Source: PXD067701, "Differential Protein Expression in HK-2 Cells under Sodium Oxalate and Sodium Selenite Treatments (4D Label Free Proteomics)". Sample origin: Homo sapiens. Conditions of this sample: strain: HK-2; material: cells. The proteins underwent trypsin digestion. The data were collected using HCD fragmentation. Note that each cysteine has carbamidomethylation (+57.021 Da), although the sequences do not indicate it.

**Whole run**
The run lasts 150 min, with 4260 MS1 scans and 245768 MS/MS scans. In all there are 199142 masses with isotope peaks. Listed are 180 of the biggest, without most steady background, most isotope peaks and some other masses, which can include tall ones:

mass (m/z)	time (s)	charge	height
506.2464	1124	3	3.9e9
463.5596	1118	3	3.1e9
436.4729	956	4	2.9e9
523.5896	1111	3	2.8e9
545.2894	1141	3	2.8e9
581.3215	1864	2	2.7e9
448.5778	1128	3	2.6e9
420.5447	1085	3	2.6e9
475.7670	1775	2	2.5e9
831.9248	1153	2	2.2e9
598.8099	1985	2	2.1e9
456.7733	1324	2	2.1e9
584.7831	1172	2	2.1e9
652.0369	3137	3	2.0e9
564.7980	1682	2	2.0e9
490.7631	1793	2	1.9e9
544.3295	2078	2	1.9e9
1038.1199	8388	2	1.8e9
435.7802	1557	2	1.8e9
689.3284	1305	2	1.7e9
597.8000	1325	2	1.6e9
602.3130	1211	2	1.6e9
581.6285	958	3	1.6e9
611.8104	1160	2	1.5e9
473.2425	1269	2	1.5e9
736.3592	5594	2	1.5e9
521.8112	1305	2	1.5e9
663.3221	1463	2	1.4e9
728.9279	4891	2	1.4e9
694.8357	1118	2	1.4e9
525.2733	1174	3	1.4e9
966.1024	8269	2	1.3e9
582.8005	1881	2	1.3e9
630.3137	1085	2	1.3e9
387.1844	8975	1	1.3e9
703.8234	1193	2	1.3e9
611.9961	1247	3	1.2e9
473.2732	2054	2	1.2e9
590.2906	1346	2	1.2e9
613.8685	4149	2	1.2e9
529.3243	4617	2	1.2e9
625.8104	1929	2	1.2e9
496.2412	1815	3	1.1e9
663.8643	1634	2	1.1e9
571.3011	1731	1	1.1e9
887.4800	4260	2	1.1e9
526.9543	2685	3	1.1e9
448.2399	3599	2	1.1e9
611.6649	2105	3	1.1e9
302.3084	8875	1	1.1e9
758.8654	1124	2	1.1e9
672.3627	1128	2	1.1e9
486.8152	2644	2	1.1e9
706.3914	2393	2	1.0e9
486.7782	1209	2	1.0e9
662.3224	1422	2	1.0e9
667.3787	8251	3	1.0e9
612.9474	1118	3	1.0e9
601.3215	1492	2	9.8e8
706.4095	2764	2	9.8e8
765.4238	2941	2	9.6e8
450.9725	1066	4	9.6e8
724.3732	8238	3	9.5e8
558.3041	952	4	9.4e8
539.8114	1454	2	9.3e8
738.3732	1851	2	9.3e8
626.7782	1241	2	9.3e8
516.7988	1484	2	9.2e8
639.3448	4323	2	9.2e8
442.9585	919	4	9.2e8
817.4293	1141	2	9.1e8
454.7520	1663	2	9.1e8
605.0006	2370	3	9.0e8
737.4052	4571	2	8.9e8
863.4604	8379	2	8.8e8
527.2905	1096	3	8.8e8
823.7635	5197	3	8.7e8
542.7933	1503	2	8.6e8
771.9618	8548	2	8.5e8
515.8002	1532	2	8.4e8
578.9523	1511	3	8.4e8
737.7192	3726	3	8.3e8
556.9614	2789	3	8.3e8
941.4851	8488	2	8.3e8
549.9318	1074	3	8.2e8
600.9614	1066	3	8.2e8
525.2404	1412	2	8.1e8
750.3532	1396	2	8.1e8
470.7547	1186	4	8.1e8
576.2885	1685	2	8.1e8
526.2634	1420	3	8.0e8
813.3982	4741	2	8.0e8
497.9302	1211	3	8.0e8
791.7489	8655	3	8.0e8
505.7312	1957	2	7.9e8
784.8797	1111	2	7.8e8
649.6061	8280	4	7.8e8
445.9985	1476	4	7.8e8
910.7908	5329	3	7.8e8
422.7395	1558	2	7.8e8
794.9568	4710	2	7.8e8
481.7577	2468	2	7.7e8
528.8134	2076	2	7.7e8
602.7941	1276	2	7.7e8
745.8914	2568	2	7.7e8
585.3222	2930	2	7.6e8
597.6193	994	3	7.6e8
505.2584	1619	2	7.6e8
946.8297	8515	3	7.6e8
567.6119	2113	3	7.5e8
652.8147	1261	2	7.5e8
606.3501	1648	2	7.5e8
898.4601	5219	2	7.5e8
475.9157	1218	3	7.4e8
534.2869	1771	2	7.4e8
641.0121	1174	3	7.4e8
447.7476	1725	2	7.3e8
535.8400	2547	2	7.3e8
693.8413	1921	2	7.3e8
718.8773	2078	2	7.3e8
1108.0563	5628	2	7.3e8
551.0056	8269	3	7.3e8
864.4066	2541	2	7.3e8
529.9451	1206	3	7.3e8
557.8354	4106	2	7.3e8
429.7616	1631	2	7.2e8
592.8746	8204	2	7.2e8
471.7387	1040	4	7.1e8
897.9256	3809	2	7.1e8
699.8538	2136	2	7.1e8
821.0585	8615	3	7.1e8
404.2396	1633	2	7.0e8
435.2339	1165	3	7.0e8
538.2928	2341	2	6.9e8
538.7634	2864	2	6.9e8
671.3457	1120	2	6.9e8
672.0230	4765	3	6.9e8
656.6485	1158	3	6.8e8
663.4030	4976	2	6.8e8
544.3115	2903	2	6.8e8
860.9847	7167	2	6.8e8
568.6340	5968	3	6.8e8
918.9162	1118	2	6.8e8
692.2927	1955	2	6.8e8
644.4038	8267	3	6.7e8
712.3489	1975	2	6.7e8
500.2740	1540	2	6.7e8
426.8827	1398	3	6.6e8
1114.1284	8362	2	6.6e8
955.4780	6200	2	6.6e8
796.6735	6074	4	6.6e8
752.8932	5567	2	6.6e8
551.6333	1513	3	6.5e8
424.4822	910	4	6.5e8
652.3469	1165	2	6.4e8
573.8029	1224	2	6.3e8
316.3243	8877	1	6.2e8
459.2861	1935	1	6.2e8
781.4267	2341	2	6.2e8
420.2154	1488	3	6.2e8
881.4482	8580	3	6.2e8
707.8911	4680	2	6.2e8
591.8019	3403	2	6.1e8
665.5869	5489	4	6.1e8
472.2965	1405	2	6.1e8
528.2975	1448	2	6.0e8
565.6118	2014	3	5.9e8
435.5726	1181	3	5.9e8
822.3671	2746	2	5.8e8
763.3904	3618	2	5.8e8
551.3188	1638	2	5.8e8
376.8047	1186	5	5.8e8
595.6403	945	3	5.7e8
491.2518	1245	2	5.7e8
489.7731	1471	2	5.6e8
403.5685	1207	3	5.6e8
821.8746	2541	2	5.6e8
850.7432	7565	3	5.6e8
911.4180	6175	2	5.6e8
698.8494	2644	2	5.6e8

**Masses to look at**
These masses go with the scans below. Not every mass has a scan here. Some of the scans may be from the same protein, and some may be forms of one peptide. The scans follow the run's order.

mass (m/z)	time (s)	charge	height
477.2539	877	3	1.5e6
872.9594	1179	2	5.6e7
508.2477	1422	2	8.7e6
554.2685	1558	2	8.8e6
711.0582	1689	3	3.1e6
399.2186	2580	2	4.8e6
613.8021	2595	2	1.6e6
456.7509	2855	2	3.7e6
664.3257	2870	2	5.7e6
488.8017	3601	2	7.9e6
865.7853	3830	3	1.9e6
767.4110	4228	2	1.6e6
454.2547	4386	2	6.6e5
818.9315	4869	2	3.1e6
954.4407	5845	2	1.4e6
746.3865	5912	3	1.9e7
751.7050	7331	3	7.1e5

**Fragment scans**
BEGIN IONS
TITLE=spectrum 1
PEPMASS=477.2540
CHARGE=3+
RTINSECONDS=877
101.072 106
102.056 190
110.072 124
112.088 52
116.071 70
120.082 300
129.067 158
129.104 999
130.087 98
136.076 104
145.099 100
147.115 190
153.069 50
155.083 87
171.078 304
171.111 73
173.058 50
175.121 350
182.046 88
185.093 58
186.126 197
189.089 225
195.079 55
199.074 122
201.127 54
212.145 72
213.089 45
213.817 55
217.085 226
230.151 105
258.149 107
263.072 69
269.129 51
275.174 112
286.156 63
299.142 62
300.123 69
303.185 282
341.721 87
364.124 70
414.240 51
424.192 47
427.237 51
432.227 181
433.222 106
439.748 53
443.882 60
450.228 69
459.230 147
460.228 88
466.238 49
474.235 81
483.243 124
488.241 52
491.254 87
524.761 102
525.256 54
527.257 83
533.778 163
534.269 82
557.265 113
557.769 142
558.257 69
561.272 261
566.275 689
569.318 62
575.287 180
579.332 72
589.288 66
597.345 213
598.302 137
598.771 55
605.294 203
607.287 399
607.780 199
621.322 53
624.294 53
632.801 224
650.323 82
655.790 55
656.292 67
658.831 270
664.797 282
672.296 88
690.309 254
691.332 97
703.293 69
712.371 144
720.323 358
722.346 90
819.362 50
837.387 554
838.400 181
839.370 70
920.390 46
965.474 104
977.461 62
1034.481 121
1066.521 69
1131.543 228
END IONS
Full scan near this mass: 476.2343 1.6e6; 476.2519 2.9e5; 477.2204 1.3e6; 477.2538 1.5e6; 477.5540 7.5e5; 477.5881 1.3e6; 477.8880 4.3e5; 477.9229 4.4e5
Ions assigned:
| m/z | ion |
|---|---|
| 147.115 | y1 +K |
| 275.174 | y2 +Q |
| 491.254 | y4 +SE |
| 605.294 | y5 +N |
| 720.323 | y6 +D |
| 977.461 | y9 +GSL |
| 1034.481 | y10 +G |
| 1131.543 | y11 +P |
| 566.275 | y11^2 |
| 658.831 | y13^2 +GK |
| 171.111 | b2 +IG |
| 597.345 | b7 |
| 129.104 | y1-H2O |
| 130.087 | y1-NH3 |
| 258.149 | y2-NH3 |
| 703.293 | y6-NH3 |
| 557.265 | y11-H2O^2 |
| 557.769 | y11-NH3^2 |
| 621.322 | y12-H2O^2 |
| 650.323 | y13-NH3^2 |
| 579.332 | b7-H2O |
| 101.072 | Imm-Q |
| 102.056 | Imm-E |
Putative peptide: IGKPGGSLDNSEQK
P(correct): 99%
Source protein: Mitochondrial import inner membrane translocase subunit Tim13 (TIMM13, Q9Y5L4)

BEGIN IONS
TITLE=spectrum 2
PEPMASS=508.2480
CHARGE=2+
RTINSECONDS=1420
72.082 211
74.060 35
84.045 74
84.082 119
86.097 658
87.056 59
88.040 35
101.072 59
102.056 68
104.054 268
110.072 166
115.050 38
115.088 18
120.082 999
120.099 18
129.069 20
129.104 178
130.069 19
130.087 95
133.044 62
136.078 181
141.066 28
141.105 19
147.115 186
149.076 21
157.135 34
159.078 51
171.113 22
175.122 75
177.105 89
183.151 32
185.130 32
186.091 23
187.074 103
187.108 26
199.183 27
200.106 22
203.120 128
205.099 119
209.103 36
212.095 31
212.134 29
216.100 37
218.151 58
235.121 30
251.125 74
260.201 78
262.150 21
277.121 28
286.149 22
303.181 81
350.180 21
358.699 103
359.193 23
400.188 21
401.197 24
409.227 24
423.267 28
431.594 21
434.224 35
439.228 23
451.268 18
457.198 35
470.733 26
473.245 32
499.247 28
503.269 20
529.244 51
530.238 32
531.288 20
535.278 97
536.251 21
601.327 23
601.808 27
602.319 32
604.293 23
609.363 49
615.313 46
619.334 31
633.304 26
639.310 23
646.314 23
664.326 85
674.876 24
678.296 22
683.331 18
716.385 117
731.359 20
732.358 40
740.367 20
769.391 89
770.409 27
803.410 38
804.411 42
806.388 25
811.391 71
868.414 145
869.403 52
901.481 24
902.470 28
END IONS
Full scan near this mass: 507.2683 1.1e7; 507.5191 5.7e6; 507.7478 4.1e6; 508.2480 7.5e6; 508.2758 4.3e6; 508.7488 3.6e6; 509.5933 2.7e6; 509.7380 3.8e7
Ions assigned:
| m/z | ion |
|---|---|
| 147.115 | y1 +K |
| 218.151 | y2 +A |
| 434.224 | y4 +SE |
| 535.278 | y5 +T |
| 664.326 | y6 +E |
| 811.391 | y7 +F |
| 868.414 | y8 +G |
| 205.099 | b2 +FG |
| 129.104 | y1-H2O |
| 130.087 | y1-NH3 |
| 209.103 | y4-NH3^2 |
| 646.314 | y6-H2O |
| 177.105 | a2 |
| 74.060 | Imm-T |
| 84.045 | Imm-E-H2O |
| 84.082 | Imm-K-NH3 |
| 102.056 | Imm-E |
| 120.082 | Imm-F |
Putative peptide: FGFETSEAK
P(correct): 99%
Source protein: Major vault protein (MVP, Q14764)

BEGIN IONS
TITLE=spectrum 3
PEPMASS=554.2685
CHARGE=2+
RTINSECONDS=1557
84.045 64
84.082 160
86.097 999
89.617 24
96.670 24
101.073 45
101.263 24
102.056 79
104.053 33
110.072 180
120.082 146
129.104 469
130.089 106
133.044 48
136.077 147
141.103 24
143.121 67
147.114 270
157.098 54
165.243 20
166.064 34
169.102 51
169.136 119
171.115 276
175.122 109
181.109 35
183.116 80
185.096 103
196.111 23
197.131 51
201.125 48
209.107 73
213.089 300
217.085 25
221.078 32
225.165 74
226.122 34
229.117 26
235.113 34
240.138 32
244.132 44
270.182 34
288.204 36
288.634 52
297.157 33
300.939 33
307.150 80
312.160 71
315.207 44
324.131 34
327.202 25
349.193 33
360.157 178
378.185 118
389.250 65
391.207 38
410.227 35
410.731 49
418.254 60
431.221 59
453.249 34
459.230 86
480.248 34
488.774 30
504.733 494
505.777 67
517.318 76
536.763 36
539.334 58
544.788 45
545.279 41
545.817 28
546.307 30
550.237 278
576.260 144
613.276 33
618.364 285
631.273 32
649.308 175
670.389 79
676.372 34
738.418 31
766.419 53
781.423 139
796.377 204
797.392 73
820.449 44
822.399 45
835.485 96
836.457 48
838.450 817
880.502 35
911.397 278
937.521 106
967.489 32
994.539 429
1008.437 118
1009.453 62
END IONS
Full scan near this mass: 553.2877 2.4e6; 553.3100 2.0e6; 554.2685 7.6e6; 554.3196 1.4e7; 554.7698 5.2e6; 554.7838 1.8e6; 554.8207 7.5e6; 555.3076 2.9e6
Ions assigned:
| m/z | ion |
|---|---|
| 147.114 | y1 +K |
| 307.150 | y2 +C |
| 378.185 | y3 +A |
| 550.237 | y5 +GD |
| 649.308 | y6 +V |
| 796.377 | y7 +F |
| 911.397 | y8 +D |
| 504.733 | y9^2 +P |
| 197.131 | b2 +VP |
| 312.160 | b3 +D |
| 459.230 | b4 +F |
| 129.104 | y1-H2O |
| 130.089 | y1-NH3 |
| 169.136 | a2 |
| 84.082 | Imm-K-NH3 |
| 120.082 | Imm-F |
| 133.044 | Imm-C(cam) |
Putative peptide: VPDFVGDACK
P(correct): 99%
Source protein: Major vault protein (MVP, Q14764)

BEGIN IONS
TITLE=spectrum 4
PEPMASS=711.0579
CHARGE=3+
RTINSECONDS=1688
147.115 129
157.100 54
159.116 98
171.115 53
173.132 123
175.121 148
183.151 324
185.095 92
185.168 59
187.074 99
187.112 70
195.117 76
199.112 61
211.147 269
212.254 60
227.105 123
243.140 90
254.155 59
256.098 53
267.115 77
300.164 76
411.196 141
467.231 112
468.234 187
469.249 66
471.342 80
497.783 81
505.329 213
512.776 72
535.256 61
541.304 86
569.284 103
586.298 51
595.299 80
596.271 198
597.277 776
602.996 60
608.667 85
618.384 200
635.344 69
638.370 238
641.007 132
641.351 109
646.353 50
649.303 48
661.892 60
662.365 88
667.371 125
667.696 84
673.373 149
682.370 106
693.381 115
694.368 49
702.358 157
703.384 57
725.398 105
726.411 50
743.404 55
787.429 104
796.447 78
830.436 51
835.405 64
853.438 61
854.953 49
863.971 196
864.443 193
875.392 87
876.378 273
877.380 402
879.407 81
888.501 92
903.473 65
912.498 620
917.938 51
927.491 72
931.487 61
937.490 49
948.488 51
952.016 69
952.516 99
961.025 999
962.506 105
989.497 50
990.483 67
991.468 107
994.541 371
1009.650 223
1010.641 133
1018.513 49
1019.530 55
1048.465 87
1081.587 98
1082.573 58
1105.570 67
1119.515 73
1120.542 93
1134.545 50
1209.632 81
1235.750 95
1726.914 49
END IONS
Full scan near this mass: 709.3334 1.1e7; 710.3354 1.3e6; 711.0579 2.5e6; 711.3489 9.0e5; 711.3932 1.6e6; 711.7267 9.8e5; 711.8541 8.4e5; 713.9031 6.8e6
Ions assigned:
| m/z | ion |
|---|---|
| 175.121 | y1 +R |
| 541.304 | y5 |
| 638.370 | y6 +P |
| 725.398 | y7 +S |
| 796.447 | y8 +A |
| 994.541 | y10 +PT |
| 497.783 | y10^2 |
| 1081.587 | y11 +S |
| 1726.914 | y18 |
| 863.971 | y18^2 |
| 912.498 | y19^2 +P |
| 961.025 | y20^2 +P |
| 641.007 | y20^3 |
| 211.147 | b2 +LP |
| 646.353 | b7 |
| 743.404 | b8 +P |
| 854.953 | y18-H2O^2 |
| 903.473 | y19-H2O^2 |
| 952.016 | y20-H2O^2 |
| 183.151 | a2 |
| 952.516 | y20-H2O^2+i |
Putative peptide: LPPPPGSPLGHSPTASPPPTAR
P(correct): 90%
Source protein: Protein Wiz (WIZ, O95785)

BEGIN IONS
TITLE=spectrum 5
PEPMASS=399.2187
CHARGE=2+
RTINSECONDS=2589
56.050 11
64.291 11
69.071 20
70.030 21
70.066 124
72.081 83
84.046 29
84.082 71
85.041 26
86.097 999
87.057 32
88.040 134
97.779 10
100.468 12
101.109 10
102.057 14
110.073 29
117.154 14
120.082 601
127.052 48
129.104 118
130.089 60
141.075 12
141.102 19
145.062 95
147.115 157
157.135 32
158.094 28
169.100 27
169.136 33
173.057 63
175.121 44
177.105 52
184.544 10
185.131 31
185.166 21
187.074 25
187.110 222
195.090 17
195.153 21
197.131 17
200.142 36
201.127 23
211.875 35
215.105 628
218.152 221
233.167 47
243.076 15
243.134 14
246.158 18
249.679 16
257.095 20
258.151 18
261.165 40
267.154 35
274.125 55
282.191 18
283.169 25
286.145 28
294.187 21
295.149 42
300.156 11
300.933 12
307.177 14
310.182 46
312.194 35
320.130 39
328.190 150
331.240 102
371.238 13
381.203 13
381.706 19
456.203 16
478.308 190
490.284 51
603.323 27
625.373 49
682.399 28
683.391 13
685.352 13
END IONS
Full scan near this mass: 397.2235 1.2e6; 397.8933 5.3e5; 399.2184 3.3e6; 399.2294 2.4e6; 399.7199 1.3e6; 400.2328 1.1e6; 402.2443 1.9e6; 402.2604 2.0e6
Ions assigned:
| m/z | ion |
|---|---|
| 147.115 | y1 +K |
| 218.152 | y2 +A |
| 331.240 | y3 +I |
| 478.308 | y4 +F |
| 625.373 | y5 +F |
| 682.399 | y6 +G |
| 173.057 | b2 +DG |
| 320.130 | b3 +F |
| 129.104 | y1-H2O |
| 130.089 | y1-NH3 |
| 200.142 | y2-H2O |
| 201.127 | y2-NH3 |
| 88.040 | a1 |
| 145.062 | a2 |
| 157.135 | internal IA-CO |
| 185.131 | internal IA |
| 233.167 | internal FI-CO |
| 261.165 | internal FI |
| 267.154 | internal FF-CO |
| 295.149 | internal FF |
| 84.082 | Imm-K-NH3 |
| 86.097 | Imm-L/I |
| 101.109 | Imm-K |
| 120.082 | Imm-F |
Putative peptide: DGFFIAK
P(correct): 99%
Source protein: 28S rRNA (cytosine(4447)-C(5))-methyltransferase (NOP2, P46087)

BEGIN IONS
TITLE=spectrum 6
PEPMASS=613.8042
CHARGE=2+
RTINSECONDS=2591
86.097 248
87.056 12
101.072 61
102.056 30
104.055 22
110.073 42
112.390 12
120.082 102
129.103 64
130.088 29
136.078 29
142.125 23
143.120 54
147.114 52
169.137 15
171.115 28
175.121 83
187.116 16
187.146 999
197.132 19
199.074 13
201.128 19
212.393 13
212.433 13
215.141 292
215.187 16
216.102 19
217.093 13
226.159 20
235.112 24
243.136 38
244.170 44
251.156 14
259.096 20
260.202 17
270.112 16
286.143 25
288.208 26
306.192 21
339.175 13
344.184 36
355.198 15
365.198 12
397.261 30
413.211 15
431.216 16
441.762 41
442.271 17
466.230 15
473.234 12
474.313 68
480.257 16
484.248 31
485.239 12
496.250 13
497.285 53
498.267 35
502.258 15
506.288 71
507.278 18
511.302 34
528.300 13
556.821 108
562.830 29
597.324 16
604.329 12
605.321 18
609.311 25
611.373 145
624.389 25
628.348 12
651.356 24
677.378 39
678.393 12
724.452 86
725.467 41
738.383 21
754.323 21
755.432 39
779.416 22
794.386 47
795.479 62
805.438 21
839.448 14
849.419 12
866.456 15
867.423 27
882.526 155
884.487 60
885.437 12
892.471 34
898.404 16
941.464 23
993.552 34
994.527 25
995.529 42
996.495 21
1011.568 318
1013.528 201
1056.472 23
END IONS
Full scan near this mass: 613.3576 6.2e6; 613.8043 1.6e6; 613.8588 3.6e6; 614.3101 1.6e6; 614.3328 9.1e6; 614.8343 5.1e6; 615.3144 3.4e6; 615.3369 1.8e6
Ions assigned:
| m/z | ion |
|---|---|
| 175.121 | y1 +R |
| 480.257 | y4 +GFT |
| 609.311 | y5 +E |
| 794.386 | y7 +GQ |
| 941.464 | y8 +F |
| 1056.472 | y9 +D |
| 171.115 | b2 +GL |
| 286.143 | b3 +D |
| 143.120 | a2 |
| 86.097 | Imm-L/I |
| 101.072 | Imm-Q |
| 102.056 | Imm-E |
| 120.082 | Imm-F |
Putative peptide: GLDFGQEGFTR
P(correct): 55%
Next best: other, probability 45%
Source protein: 28S rRNA (cytosine(4447)-C(5))-methyltransferase (NOP2, P46087), if the peptide is right

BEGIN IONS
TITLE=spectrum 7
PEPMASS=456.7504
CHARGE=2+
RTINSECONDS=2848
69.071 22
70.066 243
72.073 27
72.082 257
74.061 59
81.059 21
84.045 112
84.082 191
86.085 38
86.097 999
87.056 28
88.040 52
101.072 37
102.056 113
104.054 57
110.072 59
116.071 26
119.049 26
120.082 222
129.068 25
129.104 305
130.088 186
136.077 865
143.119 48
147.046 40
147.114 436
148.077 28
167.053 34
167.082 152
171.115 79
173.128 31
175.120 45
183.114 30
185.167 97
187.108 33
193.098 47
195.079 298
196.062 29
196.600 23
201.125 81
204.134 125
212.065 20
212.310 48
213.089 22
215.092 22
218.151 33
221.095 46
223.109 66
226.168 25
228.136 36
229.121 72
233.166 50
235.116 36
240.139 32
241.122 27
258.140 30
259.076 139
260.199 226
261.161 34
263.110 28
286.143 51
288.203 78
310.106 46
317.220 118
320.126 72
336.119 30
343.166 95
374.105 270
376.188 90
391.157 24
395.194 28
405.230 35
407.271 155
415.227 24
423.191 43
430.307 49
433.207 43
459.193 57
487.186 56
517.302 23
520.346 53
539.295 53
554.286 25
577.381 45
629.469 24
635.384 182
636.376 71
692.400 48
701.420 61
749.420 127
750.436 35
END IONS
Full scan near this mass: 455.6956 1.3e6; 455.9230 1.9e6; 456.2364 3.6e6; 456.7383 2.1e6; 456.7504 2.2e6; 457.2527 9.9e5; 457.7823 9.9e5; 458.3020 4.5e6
Ions assigned:
| m/z | ion |
|---|---|
| 147.114 | y1 +K |
| 204.134 | y2 +G |
| 317.220 | y3 +L |
| 430.307 | y4 +L |
| 577.381 | y5 +F |
| 692.400 | y6 +D |
| 749.420 | y7 +G |
| 221.095 | b2 +YG |
| 336.119 | b3 +D |
| 129.104 | y1-H2O |
| 130.088 | y1-NH3 |
| 187.108 | y2-NH3 |
| 193.098 | a2 |
| 320.126 | internal GDF |
| 376.188 | internal DFL |
| 84.082 | Imm-K-NH3 |
| 86.097 | Imm-L/I |
| 88.040 | Imm-D |
| 120.082 | Imm-F |
| 136.077 | Imm-Y |
Putative peptide: YGDFLLGK
P(correct): 99%
Source protein: 28S rRNA (cytosine(4447)-C(5))-methyltransferase (NOP2, P46087)

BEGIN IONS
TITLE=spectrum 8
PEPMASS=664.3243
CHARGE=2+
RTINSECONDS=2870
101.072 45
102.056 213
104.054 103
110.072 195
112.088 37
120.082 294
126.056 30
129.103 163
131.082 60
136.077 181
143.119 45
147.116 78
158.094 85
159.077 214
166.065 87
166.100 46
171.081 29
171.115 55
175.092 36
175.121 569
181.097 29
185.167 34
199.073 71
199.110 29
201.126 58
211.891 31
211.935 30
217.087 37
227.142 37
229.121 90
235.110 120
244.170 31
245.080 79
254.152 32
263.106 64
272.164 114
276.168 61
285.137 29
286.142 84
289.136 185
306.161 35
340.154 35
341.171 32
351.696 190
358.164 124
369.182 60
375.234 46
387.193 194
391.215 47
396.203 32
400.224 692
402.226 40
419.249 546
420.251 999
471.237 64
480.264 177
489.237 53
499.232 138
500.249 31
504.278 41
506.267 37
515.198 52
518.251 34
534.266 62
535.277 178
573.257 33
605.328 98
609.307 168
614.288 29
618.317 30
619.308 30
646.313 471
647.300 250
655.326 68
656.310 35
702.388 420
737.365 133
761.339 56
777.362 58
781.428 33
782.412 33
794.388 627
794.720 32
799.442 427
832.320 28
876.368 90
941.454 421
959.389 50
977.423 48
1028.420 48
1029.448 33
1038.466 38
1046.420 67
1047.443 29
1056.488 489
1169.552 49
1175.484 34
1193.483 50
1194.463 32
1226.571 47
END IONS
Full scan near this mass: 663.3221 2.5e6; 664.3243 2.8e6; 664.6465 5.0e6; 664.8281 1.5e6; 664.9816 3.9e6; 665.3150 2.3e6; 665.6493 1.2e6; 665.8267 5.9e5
Ions assigned:
| m/z | ion |
|---|---|
| 175.121 | y1 +R |
| 276.168 | y2 +T |
| 480.264 | y4 +GF |
| 609.307 | y5 +E |
| 737.365 | y6 +Q |
| 369.182 | y6^2 |
| 794.388 | y7 +G |
| 941.454 | y8 +F |
| 471.237 | y8^2 |
| 1056.488 | y9 +D |
| 1169.552 | y10 +L |
| 1226.571 | y11 +G |
| 159.077 | b2 +TG |
| 272.164 | b3 +L |
| 387.193 | b4 +D |
| 534.266 | b5 +F |
| 158.094 | y1-NH3 |
| 777.362 | y7-NH3 |
| 1038.466 | y9-H2O |
| 254.152 | b3-H2O |
| 131.082 | a2 |
| 244.170 | a3 |
| 506.267 | a5 |
| 655.326 | precursor-H2O^2 |
| 286.142 | internal GLD |
| 101.072 | Imm-Q |
| 102.056 | Imm-E |
| 112.088 | Imm-R-NH3 |
| 120.082 | Imm-F |
Putative peptide: TGLDFGQEGFTR
P(correct): 99%
Source protein: 28S rRNA (cytosine(4447)-C(5))-methyltransferase (NOP2, P46087)

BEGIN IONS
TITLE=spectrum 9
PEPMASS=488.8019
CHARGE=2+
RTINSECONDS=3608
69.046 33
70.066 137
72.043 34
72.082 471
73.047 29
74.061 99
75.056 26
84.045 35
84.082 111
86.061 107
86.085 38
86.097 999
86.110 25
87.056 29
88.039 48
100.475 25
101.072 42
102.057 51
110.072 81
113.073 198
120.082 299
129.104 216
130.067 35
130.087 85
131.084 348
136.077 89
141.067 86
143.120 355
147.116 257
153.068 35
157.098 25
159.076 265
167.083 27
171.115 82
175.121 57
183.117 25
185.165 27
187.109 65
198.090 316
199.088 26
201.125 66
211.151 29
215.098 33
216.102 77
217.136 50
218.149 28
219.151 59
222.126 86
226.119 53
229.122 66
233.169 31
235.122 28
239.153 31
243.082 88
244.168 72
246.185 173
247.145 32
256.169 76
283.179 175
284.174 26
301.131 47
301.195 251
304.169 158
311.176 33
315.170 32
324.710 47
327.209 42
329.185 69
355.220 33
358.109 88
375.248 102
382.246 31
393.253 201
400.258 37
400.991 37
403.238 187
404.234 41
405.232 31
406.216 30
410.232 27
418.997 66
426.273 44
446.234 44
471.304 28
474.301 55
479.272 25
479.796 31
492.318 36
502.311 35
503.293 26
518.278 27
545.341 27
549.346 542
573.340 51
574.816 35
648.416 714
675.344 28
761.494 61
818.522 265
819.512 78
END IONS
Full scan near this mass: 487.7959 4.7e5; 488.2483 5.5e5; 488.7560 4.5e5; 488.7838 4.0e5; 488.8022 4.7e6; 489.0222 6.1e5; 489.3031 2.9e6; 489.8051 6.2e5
Ions assigned:
| m/z | ion |
|---|---|
| 147.116 | y1 +K |
| 246.185 | y2 +V |
| 393.253 | y3 +F |
| 492.318 | y4 +V |
| 549.346 | y5 +G |
| 648.416 | y6 +V |
| 324.710 | y6^2 |
| 761.494 | y7 +I |
| 818.522 | y8 +G |
| 159.076 | b2 +GT |
| 216.102 | b3 +G |
| 329.185 | b4 +I |
| 129.104 | y1-H2O |
| 130.087 | y1-NH3 |
| 141.067 | b2-H2O |
| 198.090 | b3-H2O |
| 311.176 | b4-H2O |
| 410.232 | b5-H2O |
| 131.084 | a2 |
| 479.796 | precursor-H2O^2 |
| 143.120 | internal GI-CO |
| 157.098 | internal VG |
| 171.115 | internal GI |
| 219.151 | internal VF-CO |
| 247.145 | internal VF |
| 256.169 | internal VGV |
| 304.169 | internal GVF |
| 403.238 | internal VGVF |
| 72.082 | Imm-V |
| 74.061 | Imm-T |
| 84.082 | Imm-K-NH3 |
| 86.097 | Imm-L/I |
| 120.082 | Imm-F |
Putative peptide: GTGIVGVFVK
P(correct): 99%
Source protein: PDZ and LIM domain protein 1 (PDLIM1, O00151)

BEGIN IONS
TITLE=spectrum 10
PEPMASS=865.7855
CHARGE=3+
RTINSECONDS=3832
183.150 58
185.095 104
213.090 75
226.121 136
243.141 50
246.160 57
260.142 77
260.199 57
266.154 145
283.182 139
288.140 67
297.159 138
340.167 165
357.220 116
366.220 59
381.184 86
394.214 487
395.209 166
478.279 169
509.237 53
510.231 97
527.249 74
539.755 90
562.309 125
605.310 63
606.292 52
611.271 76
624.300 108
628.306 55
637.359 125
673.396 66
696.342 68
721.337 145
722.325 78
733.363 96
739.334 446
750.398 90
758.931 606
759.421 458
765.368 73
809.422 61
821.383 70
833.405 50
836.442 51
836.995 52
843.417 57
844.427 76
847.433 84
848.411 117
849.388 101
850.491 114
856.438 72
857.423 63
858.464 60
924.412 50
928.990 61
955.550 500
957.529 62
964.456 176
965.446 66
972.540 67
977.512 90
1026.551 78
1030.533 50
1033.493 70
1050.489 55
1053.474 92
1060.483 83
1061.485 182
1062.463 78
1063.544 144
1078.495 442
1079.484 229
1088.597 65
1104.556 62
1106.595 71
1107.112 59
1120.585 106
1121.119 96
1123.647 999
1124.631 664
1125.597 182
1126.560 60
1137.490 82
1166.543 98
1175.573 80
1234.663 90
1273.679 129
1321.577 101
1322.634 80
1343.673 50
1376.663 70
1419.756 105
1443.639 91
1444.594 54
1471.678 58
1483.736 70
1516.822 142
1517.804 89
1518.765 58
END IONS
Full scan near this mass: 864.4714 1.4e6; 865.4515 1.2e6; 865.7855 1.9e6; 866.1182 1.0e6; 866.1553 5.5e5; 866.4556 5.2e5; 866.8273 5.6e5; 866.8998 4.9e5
Ions assigned:
| m/z | ion |
|---|---|
| 260.199 | y2 +IK |
| 673.396 | y5 +WQV |
| 955.550 | y8 +PNA |
| 478.279 | y8^2 |
| 1123.647 | y10 +PA |
| 562.309 | y10^2 |
| 1419.756 | y13 +PAQ |
| 1516.822 | y14 +P |
| 758.931 | y14^2 |
| 213.090 | b2 +DP |
| 381.184 | b4 +PA |
| 510.231 | b5 +E |
| 611.271 | b6 +T |
| 739.334 | b7 +Q |
| 964.456 | b9 +PQ |
| 1078.495 | b10 +N |
| 1471.678 | b14 |
| 1106.595 | y10-NH3 |
| 1234.663 | y11-NH3 |
| 750.398 | y14-NH3^2 |
| 721.337 | b7-H2O |
| 1060.483 | b10-H2O |
| 1061.485 | b10-NH3 |
| 185.095 | a2 |
| 266.154 | internal PPA |
| 297.159 | internal PAQ |
| 340.167 | internal PQN |
| 394.214 | internal PPAQ |
| 527.249 | internal PAETQ |
| 605.310 | internal PQNPPA |
Putative peptide: DPPAETQPQNPPAQPAPNAWQVIK selected as M+1
P(correct): 90%

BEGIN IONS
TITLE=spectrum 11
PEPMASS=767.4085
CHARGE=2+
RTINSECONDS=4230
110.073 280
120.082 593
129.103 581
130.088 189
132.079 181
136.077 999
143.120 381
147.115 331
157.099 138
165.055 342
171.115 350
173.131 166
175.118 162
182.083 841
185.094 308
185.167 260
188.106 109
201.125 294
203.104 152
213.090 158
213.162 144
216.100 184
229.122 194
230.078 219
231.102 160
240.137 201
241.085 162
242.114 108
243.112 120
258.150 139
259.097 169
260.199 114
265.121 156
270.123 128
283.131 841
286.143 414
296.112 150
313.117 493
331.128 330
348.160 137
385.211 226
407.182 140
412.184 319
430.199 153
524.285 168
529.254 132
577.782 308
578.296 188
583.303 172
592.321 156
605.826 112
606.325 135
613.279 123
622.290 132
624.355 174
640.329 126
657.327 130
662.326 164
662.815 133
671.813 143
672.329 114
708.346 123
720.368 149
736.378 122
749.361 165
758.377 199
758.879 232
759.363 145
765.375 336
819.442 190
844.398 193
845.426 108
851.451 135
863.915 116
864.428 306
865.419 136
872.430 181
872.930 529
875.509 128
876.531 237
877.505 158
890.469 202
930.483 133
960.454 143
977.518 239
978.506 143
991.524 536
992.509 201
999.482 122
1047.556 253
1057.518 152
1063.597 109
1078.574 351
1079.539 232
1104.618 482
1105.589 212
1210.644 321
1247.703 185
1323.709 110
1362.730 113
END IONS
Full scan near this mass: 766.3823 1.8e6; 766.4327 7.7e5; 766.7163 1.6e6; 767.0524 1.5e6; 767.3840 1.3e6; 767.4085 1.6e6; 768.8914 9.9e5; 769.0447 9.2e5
Ions assigned:
| m/z | ion |
|---|---|
| 147.115 | y1 +K |
| 260.199 | y2 +L |
| 606.325 | y5 +NMT |
| 720.368 | y6 +N |
| 819.442 | y7 +V |
| 890.469 | y8 +A |
| 991.524 | y9 +T |
| 1104.618 | y10 +I |
| 230.078 | b2 +DN |
| 331.128 | b3 +T |
| 430.199 | b4 +V |
| 129.103 | y1-H2O |
| 130.088 | y1-NH3 |
| 313.117 | b3-H2O |
| 412.184 | b4-H2O |
| 758.879 | precursor-NH3^2 |
Putative peptide: DNTVITAVNNMTLK
P(correct): 99%
Source protein: PH-interacting protein (PHIP, Q8WWQ0)

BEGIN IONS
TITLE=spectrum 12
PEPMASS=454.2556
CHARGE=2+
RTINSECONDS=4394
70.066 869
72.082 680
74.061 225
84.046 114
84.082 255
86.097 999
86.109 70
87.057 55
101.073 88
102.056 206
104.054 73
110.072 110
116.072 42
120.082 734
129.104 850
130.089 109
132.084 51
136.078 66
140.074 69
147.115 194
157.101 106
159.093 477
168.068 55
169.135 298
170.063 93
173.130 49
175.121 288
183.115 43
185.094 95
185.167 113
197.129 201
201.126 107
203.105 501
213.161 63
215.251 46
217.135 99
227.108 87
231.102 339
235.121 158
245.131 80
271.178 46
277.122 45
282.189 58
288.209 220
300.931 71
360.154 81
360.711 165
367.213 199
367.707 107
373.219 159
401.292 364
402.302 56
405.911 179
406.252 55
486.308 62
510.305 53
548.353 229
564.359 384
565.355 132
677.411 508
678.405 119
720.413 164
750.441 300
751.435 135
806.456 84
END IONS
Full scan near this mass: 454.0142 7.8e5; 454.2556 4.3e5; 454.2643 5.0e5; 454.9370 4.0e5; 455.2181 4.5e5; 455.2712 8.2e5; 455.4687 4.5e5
Ions assigned:
| m/z | ion |
|---|---|
| 175.121 | y1 +R |
| 288.209 | y2 +I |
| 401.292 | y3 +I |
| 677.411 | y5 +EF |
| 806.456 | y6 +E |
| 231.102 | b2 +TE |
| 271.178 | y2-NH3 |
| 74.061 | a1 |
| 203.105 | a2 |
| 84.046 | Imm-E-H2O |
| 86.097 | Imm-L/I |
| 102.056 | Imm-E |
| 120.082 | Imm-F |
Putative peptide: TEEFIIR
P(correct): 99%
Source protein: Major vault protein (MVP, Q14764)

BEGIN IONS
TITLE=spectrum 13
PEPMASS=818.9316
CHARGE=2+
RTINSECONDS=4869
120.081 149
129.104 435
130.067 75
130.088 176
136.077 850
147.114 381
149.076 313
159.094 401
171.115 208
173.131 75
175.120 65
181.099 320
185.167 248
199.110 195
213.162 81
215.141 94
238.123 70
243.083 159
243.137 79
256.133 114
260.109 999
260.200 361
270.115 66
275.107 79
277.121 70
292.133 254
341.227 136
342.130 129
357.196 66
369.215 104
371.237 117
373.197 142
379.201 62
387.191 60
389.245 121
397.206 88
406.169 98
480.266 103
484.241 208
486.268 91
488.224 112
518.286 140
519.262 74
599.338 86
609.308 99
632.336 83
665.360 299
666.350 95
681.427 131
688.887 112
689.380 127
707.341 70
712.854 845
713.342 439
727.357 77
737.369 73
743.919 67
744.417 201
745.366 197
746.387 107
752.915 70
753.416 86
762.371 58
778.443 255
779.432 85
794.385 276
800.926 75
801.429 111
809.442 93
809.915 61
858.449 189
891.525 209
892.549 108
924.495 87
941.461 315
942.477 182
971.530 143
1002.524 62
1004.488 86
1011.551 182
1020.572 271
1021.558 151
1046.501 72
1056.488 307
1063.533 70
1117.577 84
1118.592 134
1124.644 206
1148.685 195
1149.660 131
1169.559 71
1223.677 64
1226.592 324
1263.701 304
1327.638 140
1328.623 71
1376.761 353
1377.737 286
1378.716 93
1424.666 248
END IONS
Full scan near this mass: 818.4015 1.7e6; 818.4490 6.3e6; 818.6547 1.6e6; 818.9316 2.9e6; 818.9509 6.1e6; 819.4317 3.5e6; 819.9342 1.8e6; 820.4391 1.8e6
Compared with scan 8, this peptide measures about 309.21 Da heavier. Shared peaks include scan 8's y4, y5, y6, y7, y8, y9, y10 and y11.
Ions assigned:
| m/z | ion |
|---|---|
| 175.120 | y1 +R |
| 480.266 | y4 +GFT |
| 609.308 | y5 +E |
| 737.369 | y6 +Q |
| 794.385 | y7 +G |
| 941.461 | y8 +F |
| 1056.488 | y9 +D |
| 1169.559 | y10 +L |
| 1226.592 | y11 +G |
| 1327.638 | y12 +T |
| 1424.666 | y13 +P |
| 712.854 | y13^2 |
| 762.371 | y14^2 +V |
| 213.162 | b2 +LV |
| 185.167 | a2 |
| 809.915 | precursor-H2O^2 |
| 120.081 | Imm-F |
Putative peptide: LVPTGLDFGQEGFTR
P(correct): 99%
Source protein: 28S rRNA (cytosine(4447)-C(5))-methyltransferase (NOP2, P46087)

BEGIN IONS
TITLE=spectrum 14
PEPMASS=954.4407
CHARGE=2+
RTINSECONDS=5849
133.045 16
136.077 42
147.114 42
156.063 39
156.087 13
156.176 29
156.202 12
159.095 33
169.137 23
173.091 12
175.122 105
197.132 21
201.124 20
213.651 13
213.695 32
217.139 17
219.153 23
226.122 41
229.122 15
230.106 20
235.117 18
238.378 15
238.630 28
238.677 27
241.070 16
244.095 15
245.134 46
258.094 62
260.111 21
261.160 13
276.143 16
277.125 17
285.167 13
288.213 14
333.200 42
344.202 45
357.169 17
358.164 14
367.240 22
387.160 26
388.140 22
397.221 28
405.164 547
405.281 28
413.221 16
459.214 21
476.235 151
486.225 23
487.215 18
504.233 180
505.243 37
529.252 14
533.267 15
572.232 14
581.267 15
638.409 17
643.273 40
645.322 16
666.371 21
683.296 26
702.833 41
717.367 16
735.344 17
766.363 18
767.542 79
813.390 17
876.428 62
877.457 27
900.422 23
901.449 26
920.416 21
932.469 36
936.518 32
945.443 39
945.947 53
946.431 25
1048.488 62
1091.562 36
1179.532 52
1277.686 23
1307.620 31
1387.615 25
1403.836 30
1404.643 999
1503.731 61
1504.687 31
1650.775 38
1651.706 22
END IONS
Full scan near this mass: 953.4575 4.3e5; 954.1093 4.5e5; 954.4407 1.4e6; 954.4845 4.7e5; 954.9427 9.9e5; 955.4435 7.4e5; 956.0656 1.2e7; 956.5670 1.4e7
Ions assigned:
| m/z | ion |
|---|---|
| 175.122 | y1 +R |
| 876.428 | y6 |
| 1048.488 | y8 +GD |
| 1179.532 | y9 +M |
| 1404.643 | y11 +PQ |
| 702.833 | y11^2 |
| 1503.731 | y12 +V |
| 1650.775 | y13 +F |
| 258.094 | b2 +CP |
| 405.164 | b3 +F |
| 504.233 | b4 +V |
| 581.267 | y9-H2O^2 |
| 1387.615 | y11-NH3 |
| 387.160 | b3-H2O |
| 486.225 | b4-H2O |
| 133.045 | a1 |
| 476.235 | a4 |
| 945.443 | precursor-H2O^2 |
| 169.137 | internal VP-CO |
| 197.132 | internal VP |
| 201.124 | internal EV-CO |
| 226.122 | internal PQ |
| 229.122 | internal EV |
| 245.134 | internal PF |
| 260.111 | internal QM |
| 344.202 | internal PFV |
| 136.077 | Imm-Y |
| 945.947 | precursor-H2O^2+i |
Putative peptide: CPFVPQMGDEVYYFR
P(correct): 99%
Source protein: PH-interacting protein (PHIP, Q8WWQ0)

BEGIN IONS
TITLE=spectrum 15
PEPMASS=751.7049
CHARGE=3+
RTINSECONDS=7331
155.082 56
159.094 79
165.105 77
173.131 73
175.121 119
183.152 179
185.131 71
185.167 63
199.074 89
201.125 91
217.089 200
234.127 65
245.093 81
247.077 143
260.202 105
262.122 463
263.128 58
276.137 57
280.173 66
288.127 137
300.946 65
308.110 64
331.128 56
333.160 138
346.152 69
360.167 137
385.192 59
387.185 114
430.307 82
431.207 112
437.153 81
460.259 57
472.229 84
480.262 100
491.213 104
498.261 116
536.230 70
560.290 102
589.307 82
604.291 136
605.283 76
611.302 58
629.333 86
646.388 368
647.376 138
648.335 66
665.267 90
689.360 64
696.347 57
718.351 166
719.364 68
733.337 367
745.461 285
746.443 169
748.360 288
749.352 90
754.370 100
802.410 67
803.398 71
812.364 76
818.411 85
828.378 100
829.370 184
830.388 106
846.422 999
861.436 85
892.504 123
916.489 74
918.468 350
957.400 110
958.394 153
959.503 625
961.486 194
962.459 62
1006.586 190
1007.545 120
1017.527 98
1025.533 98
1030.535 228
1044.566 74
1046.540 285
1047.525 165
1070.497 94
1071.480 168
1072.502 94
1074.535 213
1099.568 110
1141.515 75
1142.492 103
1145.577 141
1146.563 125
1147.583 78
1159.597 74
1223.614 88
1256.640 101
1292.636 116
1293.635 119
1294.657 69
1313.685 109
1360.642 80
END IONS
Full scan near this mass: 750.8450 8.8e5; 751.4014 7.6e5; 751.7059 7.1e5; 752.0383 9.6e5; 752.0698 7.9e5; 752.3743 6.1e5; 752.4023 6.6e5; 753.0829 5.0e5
Ions assigned:
| m/z | ion |
|---|---|
| 175.121 | y1 +R |
| 460.259 | y3 +WV |
| 589.307 | y4 +E |
| 718.351 | y5 +E |
| 846.422 | y6 +Q |
| 959.503 | y7 +I |
| 480.262 | y7^2 |
| 1046.540 | y8 +S |
| 1159.597 | y9 +L |
| 1256.640 | y10 +P |
| 1313.685 | y11 +G |
| 308.110 | b2 +FC |
| 437.153 | b3 +E |
| 536.230 | b4 +V |
| 665.267 | b5 +E |
| 829.370 | y6-NH3 |
| 648.335 | y11-H2O^2 |
| 333.160 | internal FQG |
| 159.094 | Imm-W |
Putative peptide: FCEVEFQGPLSIQEEWVR
P(correct): 99%
Source protein: Protein Wiz (WIZ, O95785)

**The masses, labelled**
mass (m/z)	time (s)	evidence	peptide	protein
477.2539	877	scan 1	IGKPGGSLDNSEQK	TIMM13
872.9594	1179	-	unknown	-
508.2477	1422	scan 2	FGFETSEAK	MVP
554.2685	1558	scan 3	VPDFVGDACK	MVP
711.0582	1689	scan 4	LPPPPGSPLGHSPTASPPPTAR	WIZ
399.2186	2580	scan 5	DGFFIAK	NOP2
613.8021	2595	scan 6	GLDFGQEGFTR (uncertain)	NOP2, if the peptide is right
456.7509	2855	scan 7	YGDFLLGK	NOP2
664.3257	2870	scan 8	TGLDFGQEGFTR	NOP2
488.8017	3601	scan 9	GTGIVGVFVK	PDLIM1
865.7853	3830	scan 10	DPPAETQPQNPPAQPAPNAWQVIK selected as M+1	-
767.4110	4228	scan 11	DNTVITAVNNMTLK	PHIP
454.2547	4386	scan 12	TEEFIIR	MVP
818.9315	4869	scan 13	LVPTGLDFGQEGFTR	NOP2
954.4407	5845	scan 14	CPFVPQMGDEVYYFR	PHIP
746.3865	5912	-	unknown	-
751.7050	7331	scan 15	FCEVEFQGPLSIQEEWVR	WIZ

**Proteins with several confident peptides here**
- Scans 2, 3 and 12: 3 peptides of Major vault protein (MVP, Q14764). These scans cover residues 3-9, 564-573 and 604-612 of its 893 residues.
- Scans 4 and 15: 2 peptides of Protein Wiz (WIZ, O95785). These scans cover residues 1140-1161 and 1600-1617 of its 1651 residues.
- Scans 5, 7, 8 and 13: 4 peptides of 28S rRNA (cytosine(4447)-C(5))-methyltransferase (NOP2, P46087). These scans cover residues 280-287, 539-553 and 577-583 of its 812 residues. Scan 6 may belong here too.
- Scans 11 and 14: 2 peptides of PH-interacting protein (PHIP, Q8WWQ0). These scans cover residues 436-449 and 954-968 of its 1821 residues.